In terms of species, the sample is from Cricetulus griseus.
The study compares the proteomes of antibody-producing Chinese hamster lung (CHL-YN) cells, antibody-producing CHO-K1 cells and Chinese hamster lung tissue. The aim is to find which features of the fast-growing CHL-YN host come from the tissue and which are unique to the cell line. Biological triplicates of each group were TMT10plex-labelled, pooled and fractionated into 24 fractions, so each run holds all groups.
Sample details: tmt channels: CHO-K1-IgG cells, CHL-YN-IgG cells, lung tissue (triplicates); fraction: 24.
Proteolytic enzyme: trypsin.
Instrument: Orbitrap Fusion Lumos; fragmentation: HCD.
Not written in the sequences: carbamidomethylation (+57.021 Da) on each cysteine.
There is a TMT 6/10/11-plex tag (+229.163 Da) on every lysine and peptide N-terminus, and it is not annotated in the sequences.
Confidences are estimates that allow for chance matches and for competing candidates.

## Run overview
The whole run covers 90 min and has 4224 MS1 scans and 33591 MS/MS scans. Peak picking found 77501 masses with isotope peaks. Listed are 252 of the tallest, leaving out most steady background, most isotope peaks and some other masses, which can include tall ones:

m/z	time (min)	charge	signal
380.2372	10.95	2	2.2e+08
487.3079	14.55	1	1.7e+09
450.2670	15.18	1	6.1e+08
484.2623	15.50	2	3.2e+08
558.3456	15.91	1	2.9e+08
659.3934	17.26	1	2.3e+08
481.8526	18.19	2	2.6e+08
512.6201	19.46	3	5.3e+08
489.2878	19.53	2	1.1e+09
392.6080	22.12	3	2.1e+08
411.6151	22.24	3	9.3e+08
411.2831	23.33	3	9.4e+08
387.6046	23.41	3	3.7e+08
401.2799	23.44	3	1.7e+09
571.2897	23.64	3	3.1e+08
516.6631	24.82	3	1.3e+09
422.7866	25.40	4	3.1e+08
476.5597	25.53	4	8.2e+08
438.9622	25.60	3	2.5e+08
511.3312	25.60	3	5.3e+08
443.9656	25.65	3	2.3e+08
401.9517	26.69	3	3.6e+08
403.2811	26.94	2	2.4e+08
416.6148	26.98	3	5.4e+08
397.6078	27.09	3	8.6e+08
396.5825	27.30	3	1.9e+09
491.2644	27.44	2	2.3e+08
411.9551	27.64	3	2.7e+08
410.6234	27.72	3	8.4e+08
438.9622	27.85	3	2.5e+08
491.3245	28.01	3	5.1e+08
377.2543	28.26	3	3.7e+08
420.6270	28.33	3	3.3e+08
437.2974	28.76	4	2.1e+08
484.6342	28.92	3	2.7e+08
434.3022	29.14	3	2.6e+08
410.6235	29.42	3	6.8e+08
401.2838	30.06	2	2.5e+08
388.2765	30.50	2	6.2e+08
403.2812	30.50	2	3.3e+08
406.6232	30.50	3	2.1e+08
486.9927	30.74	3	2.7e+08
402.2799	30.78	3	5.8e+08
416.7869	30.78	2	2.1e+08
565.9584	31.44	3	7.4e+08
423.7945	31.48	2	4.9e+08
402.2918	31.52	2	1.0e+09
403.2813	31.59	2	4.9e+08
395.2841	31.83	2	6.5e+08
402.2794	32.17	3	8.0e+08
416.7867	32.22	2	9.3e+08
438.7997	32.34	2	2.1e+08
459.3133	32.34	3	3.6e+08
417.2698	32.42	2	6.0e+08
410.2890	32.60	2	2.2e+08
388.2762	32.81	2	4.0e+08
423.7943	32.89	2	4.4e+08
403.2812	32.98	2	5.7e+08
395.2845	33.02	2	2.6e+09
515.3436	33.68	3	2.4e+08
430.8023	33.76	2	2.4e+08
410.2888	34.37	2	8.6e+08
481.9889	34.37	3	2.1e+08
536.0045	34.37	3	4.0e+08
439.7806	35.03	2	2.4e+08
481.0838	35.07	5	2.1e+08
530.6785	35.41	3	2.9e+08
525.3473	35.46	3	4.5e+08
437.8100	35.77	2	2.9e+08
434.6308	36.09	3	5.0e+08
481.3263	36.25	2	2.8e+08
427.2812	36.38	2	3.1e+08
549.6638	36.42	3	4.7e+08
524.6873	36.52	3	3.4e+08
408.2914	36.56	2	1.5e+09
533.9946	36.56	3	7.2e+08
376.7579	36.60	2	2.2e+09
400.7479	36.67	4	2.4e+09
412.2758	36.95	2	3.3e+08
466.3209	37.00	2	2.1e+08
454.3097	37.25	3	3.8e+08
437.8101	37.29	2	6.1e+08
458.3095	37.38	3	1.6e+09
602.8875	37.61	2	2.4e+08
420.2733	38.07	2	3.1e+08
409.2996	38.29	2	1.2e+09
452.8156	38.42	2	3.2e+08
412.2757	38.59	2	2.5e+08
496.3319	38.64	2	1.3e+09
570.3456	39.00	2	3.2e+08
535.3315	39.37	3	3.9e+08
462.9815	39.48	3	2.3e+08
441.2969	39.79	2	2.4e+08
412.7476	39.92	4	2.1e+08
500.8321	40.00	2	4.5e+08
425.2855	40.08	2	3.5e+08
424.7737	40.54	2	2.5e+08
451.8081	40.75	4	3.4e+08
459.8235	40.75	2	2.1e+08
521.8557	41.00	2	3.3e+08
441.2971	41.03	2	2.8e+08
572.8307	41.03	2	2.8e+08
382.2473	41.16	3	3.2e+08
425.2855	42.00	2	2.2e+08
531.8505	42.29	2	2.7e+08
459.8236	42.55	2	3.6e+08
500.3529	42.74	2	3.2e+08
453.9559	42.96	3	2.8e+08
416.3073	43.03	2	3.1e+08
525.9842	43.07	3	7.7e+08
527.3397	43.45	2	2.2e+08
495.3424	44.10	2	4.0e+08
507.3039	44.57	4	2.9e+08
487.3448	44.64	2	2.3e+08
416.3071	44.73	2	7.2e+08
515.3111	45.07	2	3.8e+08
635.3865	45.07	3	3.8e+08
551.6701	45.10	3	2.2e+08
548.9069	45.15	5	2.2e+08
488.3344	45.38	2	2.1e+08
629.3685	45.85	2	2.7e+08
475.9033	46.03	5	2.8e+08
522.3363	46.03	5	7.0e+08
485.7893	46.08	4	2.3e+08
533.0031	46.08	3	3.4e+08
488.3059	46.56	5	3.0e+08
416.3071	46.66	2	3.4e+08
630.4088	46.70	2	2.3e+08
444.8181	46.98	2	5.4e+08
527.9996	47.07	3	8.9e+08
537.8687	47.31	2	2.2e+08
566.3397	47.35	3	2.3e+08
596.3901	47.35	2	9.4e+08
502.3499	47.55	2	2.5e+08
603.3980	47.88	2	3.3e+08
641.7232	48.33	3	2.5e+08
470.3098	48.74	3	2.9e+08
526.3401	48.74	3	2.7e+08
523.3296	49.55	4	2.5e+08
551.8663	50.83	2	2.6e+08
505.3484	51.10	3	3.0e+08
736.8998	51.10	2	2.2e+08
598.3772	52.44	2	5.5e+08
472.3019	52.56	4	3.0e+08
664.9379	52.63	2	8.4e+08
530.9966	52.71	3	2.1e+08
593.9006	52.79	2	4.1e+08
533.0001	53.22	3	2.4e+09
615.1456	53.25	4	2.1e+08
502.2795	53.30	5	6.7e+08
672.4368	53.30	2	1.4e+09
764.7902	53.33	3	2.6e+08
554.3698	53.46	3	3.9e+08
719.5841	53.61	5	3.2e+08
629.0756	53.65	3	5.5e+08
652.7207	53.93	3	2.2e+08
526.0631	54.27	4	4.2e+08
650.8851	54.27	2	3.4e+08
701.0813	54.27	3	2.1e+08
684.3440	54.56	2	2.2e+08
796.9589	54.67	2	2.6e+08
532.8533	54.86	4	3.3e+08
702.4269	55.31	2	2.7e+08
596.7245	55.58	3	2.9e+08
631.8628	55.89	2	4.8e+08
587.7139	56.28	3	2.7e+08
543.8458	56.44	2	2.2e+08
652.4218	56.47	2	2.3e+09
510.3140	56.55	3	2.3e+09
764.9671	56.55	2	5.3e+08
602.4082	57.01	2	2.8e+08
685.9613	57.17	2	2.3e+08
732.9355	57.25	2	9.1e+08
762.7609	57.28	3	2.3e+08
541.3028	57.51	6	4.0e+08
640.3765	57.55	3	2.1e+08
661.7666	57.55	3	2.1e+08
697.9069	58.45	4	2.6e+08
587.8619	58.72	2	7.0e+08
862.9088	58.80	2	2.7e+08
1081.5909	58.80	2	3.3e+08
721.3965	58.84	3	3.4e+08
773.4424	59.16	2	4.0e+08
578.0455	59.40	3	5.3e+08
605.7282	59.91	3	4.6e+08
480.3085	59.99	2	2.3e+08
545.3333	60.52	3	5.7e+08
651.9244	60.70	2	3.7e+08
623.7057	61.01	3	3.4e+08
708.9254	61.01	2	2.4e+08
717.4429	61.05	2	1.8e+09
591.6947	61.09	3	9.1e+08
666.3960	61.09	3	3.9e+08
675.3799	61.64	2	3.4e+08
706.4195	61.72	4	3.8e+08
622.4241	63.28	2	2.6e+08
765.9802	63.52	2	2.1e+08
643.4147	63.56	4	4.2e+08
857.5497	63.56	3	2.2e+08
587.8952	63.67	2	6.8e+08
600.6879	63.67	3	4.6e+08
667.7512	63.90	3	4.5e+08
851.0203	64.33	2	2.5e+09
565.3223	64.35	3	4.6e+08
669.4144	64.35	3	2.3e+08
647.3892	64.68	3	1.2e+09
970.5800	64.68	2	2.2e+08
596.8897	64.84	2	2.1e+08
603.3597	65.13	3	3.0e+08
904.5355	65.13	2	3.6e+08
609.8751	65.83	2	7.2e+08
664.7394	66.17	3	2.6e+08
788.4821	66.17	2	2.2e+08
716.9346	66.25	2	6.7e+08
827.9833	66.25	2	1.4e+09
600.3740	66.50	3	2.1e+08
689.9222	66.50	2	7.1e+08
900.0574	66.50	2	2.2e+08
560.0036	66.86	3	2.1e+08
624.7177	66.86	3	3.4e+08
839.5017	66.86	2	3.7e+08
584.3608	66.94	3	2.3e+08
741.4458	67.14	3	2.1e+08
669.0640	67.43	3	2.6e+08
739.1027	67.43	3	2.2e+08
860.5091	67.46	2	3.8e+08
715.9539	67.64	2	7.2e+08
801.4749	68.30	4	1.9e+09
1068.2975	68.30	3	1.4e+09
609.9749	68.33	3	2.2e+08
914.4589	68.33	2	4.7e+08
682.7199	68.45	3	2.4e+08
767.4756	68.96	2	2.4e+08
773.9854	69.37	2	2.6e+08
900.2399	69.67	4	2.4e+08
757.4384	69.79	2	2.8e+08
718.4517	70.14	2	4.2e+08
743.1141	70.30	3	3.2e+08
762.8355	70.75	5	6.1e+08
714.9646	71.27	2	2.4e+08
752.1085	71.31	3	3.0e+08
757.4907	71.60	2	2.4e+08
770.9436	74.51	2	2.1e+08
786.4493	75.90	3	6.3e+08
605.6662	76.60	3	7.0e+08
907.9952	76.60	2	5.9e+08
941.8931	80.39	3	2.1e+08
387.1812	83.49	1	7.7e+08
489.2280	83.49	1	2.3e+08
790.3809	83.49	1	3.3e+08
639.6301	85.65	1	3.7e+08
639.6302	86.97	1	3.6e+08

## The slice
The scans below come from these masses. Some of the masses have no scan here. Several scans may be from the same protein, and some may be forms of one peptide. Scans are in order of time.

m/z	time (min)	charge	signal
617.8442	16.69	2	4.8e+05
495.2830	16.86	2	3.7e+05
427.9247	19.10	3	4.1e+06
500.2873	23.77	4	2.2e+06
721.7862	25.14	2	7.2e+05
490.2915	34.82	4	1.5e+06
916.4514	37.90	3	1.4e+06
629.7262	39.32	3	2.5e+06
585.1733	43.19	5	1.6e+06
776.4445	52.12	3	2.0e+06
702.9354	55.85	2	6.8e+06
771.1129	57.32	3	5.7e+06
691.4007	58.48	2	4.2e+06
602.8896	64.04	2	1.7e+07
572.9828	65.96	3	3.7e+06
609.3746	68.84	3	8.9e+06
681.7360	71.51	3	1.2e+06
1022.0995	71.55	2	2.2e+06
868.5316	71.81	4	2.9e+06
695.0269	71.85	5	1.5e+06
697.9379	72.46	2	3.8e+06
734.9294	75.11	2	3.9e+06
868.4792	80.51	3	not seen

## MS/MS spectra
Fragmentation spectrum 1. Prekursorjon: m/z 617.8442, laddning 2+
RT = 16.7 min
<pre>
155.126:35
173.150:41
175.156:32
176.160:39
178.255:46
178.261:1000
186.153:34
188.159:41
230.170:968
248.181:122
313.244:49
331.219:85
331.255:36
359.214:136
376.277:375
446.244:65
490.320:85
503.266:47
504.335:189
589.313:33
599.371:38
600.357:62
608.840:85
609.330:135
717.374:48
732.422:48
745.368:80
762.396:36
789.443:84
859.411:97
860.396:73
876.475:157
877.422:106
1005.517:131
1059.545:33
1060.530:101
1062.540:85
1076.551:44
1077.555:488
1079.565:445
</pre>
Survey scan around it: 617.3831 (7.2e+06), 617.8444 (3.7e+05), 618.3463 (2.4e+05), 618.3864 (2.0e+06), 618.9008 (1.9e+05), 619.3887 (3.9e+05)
Suggested sequence: ESGNQNK
Posterior probability: 99%
Source protein: F-actin monooxygenase (Mical2, A0A9J7GS52)
Assignments: intact tag 230.170, a1 331.219, b1 359.214, y1 376.277, b2 446.244, y2 490.320, b3 503.266, p-H2O^2 608.840, p-NH3^2 609.330, a5 717.374, y4 732.422, b5 745.368, y5 789.443, b6 859.411, y6 876.475

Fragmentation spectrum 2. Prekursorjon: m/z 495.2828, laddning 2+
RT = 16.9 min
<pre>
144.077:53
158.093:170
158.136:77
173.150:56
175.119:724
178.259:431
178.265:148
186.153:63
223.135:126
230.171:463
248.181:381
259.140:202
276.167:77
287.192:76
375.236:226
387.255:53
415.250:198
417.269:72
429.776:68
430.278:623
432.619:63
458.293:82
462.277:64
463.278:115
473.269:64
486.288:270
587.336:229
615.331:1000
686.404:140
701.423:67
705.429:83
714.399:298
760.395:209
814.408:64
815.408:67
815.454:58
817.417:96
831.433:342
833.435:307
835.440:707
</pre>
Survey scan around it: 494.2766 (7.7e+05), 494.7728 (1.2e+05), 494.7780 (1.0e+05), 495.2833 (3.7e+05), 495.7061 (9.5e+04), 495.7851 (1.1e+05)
Suggested sequence: GQAEVTR
Posterior probability: 99%
Source protein: ASXL transcriptional regulator 1 (Asxl1, A0A8C2QCZ0)
Assignments: y1-NH3 158.093, y1 175.119, intact tag 230.171, y2-NH3 259.140, y2 276.167, b1 287.192, y3 375.236, a2 387.255, b2 415.250, a3 458.293, b3 486.288, a4 587.336, b4 615.331, a5 686.404, b5 714.399, b6 815.454

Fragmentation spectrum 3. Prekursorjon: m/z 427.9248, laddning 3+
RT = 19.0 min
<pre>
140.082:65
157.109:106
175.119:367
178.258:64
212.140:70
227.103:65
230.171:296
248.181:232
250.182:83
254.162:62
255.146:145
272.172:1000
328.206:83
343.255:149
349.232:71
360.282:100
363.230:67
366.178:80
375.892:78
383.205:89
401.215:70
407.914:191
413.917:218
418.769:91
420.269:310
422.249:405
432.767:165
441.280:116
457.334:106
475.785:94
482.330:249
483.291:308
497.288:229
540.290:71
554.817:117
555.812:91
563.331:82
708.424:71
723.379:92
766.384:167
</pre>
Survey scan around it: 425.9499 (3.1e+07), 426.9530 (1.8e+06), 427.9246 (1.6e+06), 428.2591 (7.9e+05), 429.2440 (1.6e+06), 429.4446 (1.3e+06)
Suggested sequence: LRPEREPR
Posterior probability: 99%
Source protein: Transcription intermediary factor 1-beta (Trim28, A0A9J7GN51)
Assignments: y1-H2O 157.109, y1 175.119, internal PE 227.103, intact tag 230.171, b2^2 250.182, y2-H2O 254.162, y2-NH3 255.146, y2 272.172, b1 343.255, b4^2 363.230, y3-H2O 383.205, y3 401.215, p-NH3^3 422.249, b5-NH3^2 432.767, b5^2 441.280, b2-NH3 482.330, b6-NH3^2 497.288, y4-NH3 540.290, b4-NH3 708.424, y6-NH3 766.384

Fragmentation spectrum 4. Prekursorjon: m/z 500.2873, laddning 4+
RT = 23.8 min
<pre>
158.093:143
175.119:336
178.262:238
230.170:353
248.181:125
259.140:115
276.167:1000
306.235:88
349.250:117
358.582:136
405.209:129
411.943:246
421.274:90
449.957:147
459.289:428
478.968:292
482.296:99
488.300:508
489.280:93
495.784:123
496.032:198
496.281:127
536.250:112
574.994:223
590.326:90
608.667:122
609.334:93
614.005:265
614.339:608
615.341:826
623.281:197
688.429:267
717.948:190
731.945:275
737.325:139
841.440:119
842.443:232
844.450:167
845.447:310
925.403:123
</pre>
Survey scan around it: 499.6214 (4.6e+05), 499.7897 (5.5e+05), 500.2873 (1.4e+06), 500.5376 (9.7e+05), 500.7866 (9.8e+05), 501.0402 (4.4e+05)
Suggested sequence: KKESTNSMETR
Posterior probability: 99%
Source protein: Prefoldin subunit 3 (Vbp1, A0A061HZ44)
Assignments: y1-NH3 158.093, y1 175.119, intact tag 230.170, y2-NH3 259.140, y2 276.167, b3^3 358.582, y3 405.209, b5^3 421.274, b6^3 459.289, b7^3 488.300, p-H2O^4 495.784, p-NH3^4 496.032, p-NH3^4 13C 496.281, y4 536.250, b9^3 574.994, y5 623.281, b6^2 688.429, b7^2 731.945, y6 737.325, y8 925.403

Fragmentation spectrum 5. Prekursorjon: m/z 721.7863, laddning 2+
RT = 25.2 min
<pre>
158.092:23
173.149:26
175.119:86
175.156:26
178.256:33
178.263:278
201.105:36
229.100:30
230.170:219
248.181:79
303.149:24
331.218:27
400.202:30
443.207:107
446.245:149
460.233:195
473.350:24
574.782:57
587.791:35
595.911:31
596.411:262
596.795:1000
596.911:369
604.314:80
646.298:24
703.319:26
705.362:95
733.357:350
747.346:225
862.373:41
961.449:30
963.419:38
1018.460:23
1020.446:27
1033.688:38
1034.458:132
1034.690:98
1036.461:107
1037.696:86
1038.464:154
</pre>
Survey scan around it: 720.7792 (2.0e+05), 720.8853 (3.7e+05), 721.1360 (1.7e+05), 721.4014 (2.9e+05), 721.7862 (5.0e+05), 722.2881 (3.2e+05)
Suggested sequence: no peptide assigned

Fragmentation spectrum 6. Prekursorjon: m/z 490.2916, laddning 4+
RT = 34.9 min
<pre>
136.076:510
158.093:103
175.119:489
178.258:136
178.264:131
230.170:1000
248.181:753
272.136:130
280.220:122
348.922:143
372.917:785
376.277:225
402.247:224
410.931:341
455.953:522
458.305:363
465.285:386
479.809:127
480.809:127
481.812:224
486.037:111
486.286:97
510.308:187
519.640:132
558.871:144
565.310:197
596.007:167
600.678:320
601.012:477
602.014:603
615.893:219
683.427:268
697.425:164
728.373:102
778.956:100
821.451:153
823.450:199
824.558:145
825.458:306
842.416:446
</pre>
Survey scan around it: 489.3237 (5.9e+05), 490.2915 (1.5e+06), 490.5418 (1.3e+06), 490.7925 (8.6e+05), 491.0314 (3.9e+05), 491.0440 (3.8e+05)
Suggested sequence: KKGDNYYLNR
Posterior probability: 99%
Source protein: Phenylalanine--tRNA ligase, mitochondrial (I79_003078, G3GZ27)
Assignments: immonium Y 136.076, y1-NH3 158.093, y1 175.119, intact tag 230.170, y2-NH3 272.136, b4^3 372.917, y3 402.247, b5^3 410.931, b6^3 465.285, p-NH3^4 486.037, p-NH3^4 13C 486.286, b7^3 519.640, b4^2 558.871, y4 565.310, b5^2 615.893, b6^2 697.425, y5 728.373, b7^2 778.956, y6 842.416

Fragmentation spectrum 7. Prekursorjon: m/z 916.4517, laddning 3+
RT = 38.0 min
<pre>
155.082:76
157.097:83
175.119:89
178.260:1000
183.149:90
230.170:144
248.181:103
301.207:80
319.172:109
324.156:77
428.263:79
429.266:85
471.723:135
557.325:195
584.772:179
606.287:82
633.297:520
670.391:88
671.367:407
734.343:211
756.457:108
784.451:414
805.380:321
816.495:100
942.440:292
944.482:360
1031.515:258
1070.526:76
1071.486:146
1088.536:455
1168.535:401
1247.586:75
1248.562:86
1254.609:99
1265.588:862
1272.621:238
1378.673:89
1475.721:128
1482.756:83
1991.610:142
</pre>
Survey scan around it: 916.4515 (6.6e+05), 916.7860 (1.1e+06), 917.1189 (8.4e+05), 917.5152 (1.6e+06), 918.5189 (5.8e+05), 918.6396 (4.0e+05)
Suggested sequence: AQQNLCSGPSPLPPEHAGAGTEGSR
Posterior probability: 99%
Source protein: Phostensin (Ppp1r18, G3HQQ2)
Assignments: internal GP 155.082, y1 175.119, intact tag 230.170, b1 301.207, y3 319.172, internal PPE 324.156, b2 429.266, y10^2 471.723, b3 557.325, y12^2 584.772, y6 606.287, y13^2 633.297, b4 671.367, y8 734.343, a5 756.457, b5 784.451, y9 805.380, y10 942.440, b6 944.482, b7 1031.515, b8-H2O 1070.526, y11 1071.486, b8 1088.536, y12 1168.535, y13-H2O 1247.586, y13-NH3 1248.562, b10-H2O 1254.609, y13 1265.588, b10 1272.621, y14 1378.673, y15 1475.721, b12 1482.756

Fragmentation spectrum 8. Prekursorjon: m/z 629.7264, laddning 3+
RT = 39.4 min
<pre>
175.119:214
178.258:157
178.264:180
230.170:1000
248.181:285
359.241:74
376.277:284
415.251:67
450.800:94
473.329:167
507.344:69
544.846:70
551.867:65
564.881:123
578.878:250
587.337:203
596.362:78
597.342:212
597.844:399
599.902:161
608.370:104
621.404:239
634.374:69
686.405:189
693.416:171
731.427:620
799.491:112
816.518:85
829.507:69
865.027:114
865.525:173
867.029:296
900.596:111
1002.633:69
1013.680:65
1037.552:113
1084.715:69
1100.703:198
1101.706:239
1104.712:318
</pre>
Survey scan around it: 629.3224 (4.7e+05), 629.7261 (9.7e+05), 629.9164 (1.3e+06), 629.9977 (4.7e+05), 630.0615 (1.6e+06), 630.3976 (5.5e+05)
Suggested sequence: GGATAVLKPGNSK
Posterior probability: 99%
Source protein: E74 like ETS transcription factor 1 (Elf1, G3IGF7)
Assignments: intact tag 230.170, y1 376.277, b3 415.251, y6^2 544.846, b8^2 578.878, b5 587.337, y4 634.374, b6 686.405, y5 731.427, b7 799.491

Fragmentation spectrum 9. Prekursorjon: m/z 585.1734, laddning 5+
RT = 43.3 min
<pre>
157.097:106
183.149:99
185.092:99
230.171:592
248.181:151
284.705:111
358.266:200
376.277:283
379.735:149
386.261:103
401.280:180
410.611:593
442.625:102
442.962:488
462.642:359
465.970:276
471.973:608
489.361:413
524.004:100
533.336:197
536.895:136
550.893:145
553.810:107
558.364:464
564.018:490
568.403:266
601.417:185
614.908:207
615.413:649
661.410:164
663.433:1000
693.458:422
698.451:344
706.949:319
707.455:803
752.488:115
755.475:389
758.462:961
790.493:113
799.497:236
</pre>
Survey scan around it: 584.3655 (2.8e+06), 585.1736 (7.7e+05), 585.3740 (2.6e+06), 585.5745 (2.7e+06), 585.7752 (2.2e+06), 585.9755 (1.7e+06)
Suggested sequence: unidentified

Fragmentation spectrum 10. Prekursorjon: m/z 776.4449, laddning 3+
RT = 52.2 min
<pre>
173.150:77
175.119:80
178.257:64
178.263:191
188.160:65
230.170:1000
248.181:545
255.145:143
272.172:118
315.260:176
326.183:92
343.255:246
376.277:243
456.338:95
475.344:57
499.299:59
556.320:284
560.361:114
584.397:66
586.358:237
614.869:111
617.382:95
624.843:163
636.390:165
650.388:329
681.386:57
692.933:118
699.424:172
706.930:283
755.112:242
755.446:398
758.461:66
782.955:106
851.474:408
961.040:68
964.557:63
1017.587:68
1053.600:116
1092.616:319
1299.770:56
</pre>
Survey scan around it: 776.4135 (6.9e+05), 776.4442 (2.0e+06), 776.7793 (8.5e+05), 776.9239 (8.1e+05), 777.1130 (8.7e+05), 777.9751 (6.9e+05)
Suggested sequence: ILQDKDGALPATM(ox)VQPR
Posterior probability: 99%
Source protein: 6-phosphogluconolactonase (Pgls, A0A3L7IEA9)
Assignments: y1 175.119, intact tag 230.170, y2-NH3 255.145, y2 272.172, a1 315.260, b1 343.255, b2 456.338, y4 499.299, b3 584.397, b6^2 586.358, b7^2 614.869, b8^2 650.388, b4 699.424, b9^2 706.930, p-CH4SO^3 755.112, p-CH4SO^3 13C 755.446, y8-CH4SO 851.474, b14^2 964.557, y11-CH4SO 1092.616, b8 1299.770

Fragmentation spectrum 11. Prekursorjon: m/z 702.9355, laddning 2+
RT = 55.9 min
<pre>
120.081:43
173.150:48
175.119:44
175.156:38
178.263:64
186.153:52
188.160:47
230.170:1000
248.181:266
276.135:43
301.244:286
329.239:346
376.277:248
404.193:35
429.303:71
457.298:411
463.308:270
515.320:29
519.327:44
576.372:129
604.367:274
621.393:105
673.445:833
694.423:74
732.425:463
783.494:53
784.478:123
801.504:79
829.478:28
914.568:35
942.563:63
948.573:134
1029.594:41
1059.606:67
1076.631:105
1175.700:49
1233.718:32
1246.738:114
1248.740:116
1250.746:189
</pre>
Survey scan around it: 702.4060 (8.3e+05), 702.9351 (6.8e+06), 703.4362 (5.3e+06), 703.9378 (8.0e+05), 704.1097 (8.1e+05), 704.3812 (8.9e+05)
Suggested sequence: VQFQPLSK
Posterior probability: 99%
Source protein: Phenylalanine--tRNA ligase, mitochondrial (I79_003078, G3GZ27)
Assignments: immonium F 120.081, intact tag 230.170, internal QF 276.135, a1 301.244, b1 329.239, y1 376.277, internal QFQ 404.193, a2 429.303, b2 457.298, y2 463.308, a3 576.372, b3 604.367, y4 673.445, p-NH3^2 694.423, b4 732.425, y5-H2O 783.494, y5-NH3 784.478, y5 801.504, b5 829.478, a6 914.568, b6 942.563, y6 948.573, b7 1029.594, y7-NH3 1059.606, y7 1076.631

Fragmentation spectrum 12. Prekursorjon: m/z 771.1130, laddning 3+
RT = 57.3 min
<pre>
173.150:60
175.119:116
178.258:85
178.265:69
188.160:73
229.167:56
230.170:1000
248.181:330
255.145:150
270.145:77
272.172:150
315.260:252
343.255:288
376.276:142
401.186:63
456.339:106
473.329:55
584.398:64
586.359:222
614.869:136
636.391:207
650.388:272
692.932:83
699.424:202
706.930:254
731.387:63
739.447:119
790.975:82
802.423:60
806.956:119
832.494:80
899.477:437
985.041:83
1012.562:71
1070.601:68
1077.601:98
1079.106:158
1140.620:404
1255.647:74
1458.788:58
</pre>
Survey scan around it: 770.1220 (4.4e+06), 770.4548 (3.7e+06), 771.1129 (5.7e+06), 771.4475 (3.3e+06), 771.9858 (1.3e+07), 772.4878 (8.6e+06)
Against scan 10, the neutral mass is about 16.00 Da lighter. Recurring here: that scan's b3, b4, b6^2, b7^2, b8^2, b9^2, y1 and y2.
Suggested sequence: ILQDKDGALPATMVQPR
Posterior probability: 99%
Source protein: 6-phosphogluconolactonase (Pgls, A0A3L7IEA9)
Assignments: y1 175.119, intact tag 230.170, y2-NH3 255.145, internal PAT 270.145, y2 272.172, a1 315.260, b1 343.255, internal PATM 401.186, b2 456.339, b3 584.398, b6^2 586.359, b7^2 614.869, b8^2 650.388, b4 699.424, b9^2 706.930, y6 731.387, b11^2 790.975, y7 802.423, y13^2 806.956, b12-H2O^2 832.494, y8 899.477, y16^2 985.041, y9 1012.562, y11 1140.620, y12 1255.647

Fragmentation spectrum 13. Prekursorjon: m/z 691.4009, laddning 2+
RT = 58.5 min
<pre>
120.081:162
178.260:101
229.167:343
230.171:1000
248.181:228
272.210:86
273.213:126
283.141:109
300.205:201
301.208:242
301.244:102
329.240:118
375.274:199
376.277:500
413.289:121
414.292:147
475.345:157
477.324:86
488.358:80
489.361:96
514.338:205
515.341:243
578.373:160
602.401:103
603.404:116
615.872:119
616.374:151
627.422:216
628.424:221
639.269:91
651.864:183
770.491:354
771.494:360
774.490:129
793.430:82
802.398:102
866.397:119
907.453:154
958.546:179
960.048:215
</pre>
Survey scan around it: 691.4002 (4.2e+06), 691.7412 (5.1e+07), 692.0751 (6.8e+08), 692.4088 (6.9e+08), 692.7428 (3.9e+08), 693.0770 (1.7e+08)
Suggested sequence: VYNWDVK
Posterior probability: 90%
Source protein: Prefoldin subunit 3 (Vbp1, A0A061HZ44)
Assignments: intact tag 230.171, a1 301.244, b1 329.240, y1 376.277, y2 475.345, b5 907.453

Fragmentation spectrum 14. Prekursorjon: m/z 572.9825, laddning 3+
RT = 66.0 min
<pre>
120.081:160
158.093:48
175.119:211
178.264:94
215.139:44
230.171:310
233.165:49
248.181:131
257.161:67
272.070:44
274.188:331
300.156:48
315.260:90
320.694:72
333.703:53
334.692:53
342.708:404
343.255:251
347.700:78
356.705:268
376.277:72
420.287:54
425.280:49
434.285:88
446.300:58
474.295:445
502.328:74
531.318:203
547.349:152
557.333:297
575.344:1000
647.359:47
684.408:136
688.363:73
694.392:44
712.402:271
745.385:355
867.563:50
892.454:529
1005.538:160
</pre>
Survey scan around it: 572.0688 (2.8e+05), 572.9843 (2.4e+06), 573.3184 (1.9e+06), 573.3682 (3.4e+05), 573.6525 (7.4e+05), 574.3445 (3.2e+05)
Suggested sequence: LMTHLFGDGLEVR
Posterior probability: 99%
Source protein: Phenylalanine--tRNA ligase, mitochondrial (I79_003078, G3GZ27)
Assignments: immonium F 120.081, y1-NH3 158.093, y1 175.119, intact tag 230.171, y2-NH3 257.161, y2 274.188, internal GLE 300.156, a1 315.260, b1 343.255, b4-H2O^2 347.700, b4^2 356.705, a2 446.300, b2 474.295, a3 547.349, b3-H2O 557.333, b3 575.344, a4 684.408, y6 688.363, b4-H2O 694.392, b4 712.402, y7 745.385, y8 892.454, y9 1005.538

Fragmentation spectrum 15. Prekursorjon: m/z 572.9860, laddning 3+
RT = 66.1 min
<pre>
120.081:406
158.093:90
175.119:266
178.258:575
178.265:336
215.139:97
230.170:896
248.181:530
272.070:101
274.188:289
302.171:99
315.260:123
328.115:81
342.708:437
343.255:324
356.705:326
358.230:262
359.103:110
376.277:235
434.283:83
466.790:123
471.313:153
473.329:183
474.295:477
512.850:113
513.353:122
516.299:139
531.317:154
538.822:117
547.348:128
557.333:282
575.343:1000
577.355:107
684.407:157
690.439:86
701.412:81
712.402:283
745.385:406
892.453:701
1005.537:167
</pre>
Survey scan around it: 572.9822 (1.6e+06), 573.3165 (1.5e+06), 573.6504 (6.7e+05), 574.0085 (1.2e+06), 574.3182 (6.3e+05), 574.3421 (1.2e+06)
Same precursor as scan 14 and at about the same time. The peaks in common include scan 14's b3, b4, b4^2, y1, y2, y7, y8 and y9.
Suggested sequence: LMTHLFGDGLEVR
Posterior probability: 90%
Source protein: Phenylalanine--tRNA ligase, mitochondrial (I79_003078, G3GZ27)
Assignments: immonium F 120.081, y1-NH3 158.093, y1 175.119, intact tag 230.170, y2 274.188, a1 315.260, b1 343.255, b4^2 356.705, b2 474.295, a3 547.348, b3-H2O 557.333, b3 575.343, a4 684.407, b4 712.402, y7 745.385, y8 892.453, y9 1005.537

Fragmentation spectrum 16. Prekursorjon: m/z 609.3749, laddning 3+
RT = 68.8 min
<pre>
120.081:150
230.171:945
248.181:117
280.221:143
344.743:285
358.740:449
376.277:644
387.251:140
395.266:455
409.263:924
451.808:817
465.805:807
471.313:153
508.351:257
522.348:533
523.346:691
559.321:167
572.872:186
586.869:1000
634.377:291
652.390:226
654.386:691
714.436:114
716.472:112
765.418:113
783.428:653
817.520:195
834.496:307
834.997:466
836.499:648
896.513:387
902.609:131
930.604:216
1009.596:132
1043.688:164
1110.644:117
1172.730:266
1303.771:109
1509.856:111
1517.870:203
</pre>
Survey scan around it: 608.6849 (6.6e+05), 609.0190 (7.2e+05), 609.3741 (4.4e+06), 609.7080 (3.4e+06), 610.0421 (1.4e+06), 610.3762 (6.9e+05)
Suggested sequence: KETLLEMFK
Posterior probability: 99%
Source protein: threonine--tRNA ligase (Tars1, G3HIQ0)
Assignments: immonium F 120.081, intact tag 230.171, b2^2 358.740, y1 376.277, b3^2 409.263, b4^2 465.805, b5^2 522.348, y2 523.346, b6^2 586.869, b7^2 652.390, y3 654.386, b2 716.472, y4-H2O 765.418, y4 783.428, b3 817.520, y5 896.513, a4 902.609, b4 930.604, y6 1009.596, b5 1043.688, y7 1110.644, b6 1172.730, b7 1303.771

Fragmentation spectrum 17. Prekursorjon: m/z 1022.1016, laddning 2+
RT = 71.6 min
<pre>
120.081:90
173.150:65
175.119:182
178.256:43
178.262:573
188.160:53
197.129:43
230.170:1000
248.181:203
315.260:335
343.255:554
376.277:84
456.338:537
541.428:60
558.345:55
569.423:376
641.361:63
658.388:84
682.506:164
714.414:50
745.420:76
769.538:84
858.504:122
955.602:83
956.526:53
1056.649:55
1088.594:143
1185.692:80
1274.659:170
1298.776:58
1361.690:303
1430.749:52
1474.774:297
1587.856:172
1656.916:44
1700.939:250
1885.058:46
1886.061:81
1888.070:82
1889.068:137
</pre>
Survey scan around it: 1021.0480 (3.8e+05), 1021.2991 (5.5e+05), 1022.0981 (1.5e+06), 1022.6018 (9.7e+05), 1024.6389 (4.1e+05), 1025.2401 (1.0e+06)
Suggested sequence: ILLLSGETELSPTATLR
Posterior probability: 99%
Source protein: NFATC2-interacting protein (Nfatc2ip, G3I7M7)
Assignments: y1 175.119, intact tag 230.170, a1 315.260, b1 343.255, b2 456.338, a3 541.428, b3 569.423, y6-NH3 641.361, y6 658.388, b4 682.506, y7 745.420, b5 769.538, y8 858.504, b7 955.602, b8 1056.649, y10 1088.594, b9 1185.692, y12 1274.659, b10 1298.776, y13 1361.690, y14 1474.774, y15 1587.856, y16 1700.939

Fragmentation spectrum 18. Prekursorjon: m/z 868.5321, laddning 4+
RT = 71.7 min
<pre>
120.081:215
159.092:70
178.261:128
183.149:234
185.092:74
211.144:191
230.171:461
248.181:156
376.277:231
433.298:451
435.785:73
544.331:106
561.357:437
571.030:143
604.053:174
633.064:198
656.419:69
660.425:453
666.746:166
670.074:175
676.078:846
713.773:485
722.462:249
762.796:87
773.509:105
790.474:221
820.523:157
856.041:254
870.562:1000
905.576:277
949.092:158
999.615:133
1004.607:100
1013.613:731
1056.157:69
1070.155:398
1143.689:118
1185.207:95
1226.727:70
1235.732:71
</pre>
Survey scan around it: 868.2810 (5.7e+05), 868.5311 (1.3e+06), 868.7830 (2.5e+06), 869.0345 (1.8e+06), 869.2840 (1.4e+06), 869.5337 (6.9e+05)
Suggested sequence: KQEIEKPVAVSELFTTLPIVQGK
Posterior probability: 99%
Source protein: Ribonuclease P protein subunit p30 (Rpp30, G3H3V1)
Assignments: immonium F 120.081, internal LP-CO 183.149, internal LP 211.144, intact tag 230.171, y1 376.277, y2 433.298, y6^2 435.785, y3-NH3 544.331, y3 561.357, b9^3 571.030, b10^3 604.053, b11^3 633.064, y4 660.425, b12^3 676.078, b13^3 713.773, b6^2 722.462, b14^3 762.796, y5 773.509, b8^2 820.523, b9^2 856.041, y6 870.562, b10^2 905.576, b11^2 949.092, b12-H2O^2 1004.607, b12^2 1013.613, b13^2 1070.155, b14^2 1143.689, b15-H2O^2 1185.207, b16-H2O^2 1235.732

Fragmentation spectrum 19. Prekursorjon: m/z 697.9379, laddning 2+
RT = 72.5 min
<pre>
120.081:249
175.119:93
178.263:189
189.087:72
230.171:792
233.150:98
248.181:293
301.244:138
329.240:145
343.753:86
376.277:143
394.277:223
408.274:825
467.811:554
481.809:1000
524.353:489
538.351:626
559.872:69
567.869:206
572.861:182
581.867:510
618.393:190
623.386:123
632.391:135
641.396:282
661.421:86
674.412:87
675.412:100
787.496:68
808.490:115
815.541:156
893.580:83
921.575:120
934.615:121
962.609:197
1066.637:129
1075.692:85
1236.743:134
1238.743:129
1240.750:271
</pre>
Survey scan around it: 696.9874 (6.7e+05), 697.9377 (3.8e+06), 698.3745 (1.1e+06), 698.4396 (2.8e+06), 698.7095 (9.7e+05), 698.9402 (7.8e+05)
Suggested sequence: VKEFLSTL
Posterior probability: 99%
Source protein: Deoxycytidine kinase (Dck, G3I4C0)
Assignments: immonium F 120.081, intact tag 230.171, y2 233.150, a1 301.244, b1 329.240, b4^2 481.809, b5^2 538.351, b6-H2O^2 572.861, b6^2 581.867, b7-H2O^2 623.386, b7^2 632.391, b3 815.541, a4 934.615, b4 962.609, y7 1066.637, b5 1075.692

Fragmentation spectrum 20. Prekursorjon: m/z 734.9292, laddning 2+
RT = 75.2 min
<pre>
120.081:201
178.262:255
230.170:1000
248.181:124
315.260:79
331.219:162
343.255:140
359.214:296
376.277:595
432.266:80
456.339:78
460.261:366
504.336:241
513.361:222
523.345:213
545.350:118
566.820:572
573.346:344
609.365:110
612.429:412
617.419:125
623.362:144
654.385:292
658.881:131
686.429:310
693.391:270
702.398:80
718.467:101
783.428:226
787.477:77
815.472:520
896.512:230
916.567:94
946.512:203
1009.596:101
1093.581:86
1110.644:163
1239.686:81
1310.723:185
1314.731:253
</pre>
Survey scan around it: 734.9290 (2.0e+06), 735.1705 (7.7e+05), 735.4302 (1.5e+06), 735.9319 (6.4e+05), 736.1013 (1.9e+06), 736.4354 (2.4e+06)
Against scan 16, this peptide measures about 357.26 Da lighter. Shared peaks include that scan's y1, y2, y3, y4, y5, y6 and y7. Shifted by that mass: scan 16's b2 to 359.214 (b1 here), b3 to 460.261 (b2 here), b4 to 573.346 (b3 here), b5 to 686.429 (b4 here), b6 to 815.472 (b5 here).
Suggested sequence: ETLLEMFK
Posterior probability: 99%
Source protein: threonine--tRNA ligase (Tars1, G3HIQ0)
Assignments: immonium F 120.081, intact tag 230.170, a1 331.219, b1 359.214, y1 376.277, a2 432.266, b2 460.261, y2 523.345, a3 545.350, b3 573.346, y3 654.385, b4 686.429, y4 783.428, a5 787.477, b5 815.472, y5 896.512, b6 946.512, y6 1009.596, b7 1093.581, y7 1110.644

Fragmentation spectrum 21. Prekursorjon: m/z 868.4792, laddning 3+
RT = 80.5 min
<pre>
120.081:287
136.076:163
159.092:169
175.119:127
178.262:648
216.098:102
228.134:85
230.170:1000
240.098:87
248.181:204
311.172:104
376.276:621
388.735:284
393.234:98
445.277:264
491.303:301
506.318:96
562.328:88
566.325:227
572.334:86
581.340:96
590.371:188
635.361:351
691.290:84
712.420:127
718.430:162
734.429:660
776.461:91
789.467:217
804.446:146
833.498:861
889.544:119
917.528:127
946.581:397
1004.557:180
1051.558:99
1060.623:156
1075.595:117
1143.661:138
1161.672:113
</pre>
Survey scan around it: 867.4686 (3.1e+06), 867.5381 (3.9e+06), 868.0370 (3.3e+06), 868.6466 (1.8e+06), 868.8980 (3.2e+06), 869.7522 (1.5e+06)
Suggested sequence: no reliable match

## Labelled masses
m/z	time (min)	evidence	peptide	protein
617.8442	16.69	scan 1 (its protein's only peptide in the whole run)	ESGNQNK	Mical2 (rests on one peptide)
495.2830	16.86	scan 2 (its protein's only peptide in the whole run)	GQAEVTR	Asxl1 (rests on one peptide)
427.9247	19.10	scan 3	LRPEREPR	Trim28
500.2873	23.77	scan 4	KKESTNSMETR	Vbp1
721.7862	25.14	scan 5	not assigned	-
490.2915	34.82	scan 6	KKGDNYYLNR	Phenylalanine--tRNA ligase, mitochondrial (G3GZ27)
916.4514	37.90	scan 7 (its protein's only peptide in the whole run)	AQQNLCSGPSPLPPEHAGAGTEGSR	Ppp1r18 (rests on one peptide)
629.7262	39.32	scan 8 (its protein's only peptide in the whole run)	GGATAVLKPGNSK	Elf1 (rests on one peptide)
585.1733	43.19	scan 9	not assigned	-
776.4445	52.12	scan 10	ILQDKDGALPATM(ox)VQPR	Pgls
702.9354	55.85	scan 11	VQFQPLSK	Phenylalanine--tRNA ligase, mitochondrial (G3GZ27)
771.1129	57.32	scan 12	ILQDKDGALPATMVQPR	Pgls
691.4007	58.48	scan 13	VYNWDVK	Vbp1
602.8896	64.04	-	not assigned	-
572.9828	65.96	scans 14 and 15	LMTHLFGDGLEVR	Phenylalanine--tRNA ligase, mitochondrial (G3GZ27)
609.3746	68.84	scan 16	KETLLEMFK	Tars1
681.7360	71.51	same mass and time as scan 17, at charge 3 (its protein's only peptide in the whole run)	ILLLSGETELSPTATLR	Nfatc2ip (rests on one peptide)
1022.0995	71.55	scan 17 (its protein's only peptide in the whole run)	ILLLSGETELSPTATLR	Nfatc2ip (rests on one peptide)
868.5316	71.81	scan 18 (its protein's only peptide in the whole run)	KQEIEKPVAVSELFTTLPIVQGK	Rpp30 (rests on one peptide)
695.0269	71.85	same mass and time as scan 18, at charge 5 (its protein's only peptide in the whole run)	KQEIEKPVAVSELFTTLPIVQGK	Rpp30 (rests on one peptide)
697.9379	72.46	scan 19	VKEFLSTL	Dck
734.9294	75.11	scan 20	ETLLEMFK	Tars1
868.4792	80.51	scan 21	not assigned	-

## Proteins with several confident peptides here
- Scans 4 and 13: 2 peptides of Prefoldin subunit 3 (Vbp1, A0A061HZ44). These scans cover residues 93-103 and 178-184 of its 196 residues.
- Scans 6, 11, 14 and 15: 3 peptides of Phenylalanine--tRNA ligase, mitochondrial (I79_003078, G3GZ27). These scans cover residues 139-148, 250-262 and 352-359 of its 451 residues.
- Scans 16 and 20: 2 peptides of threonine--tRNA ligase (Tars1, G3HIQ0). These scans cover residues 222-230 of its 722 residues.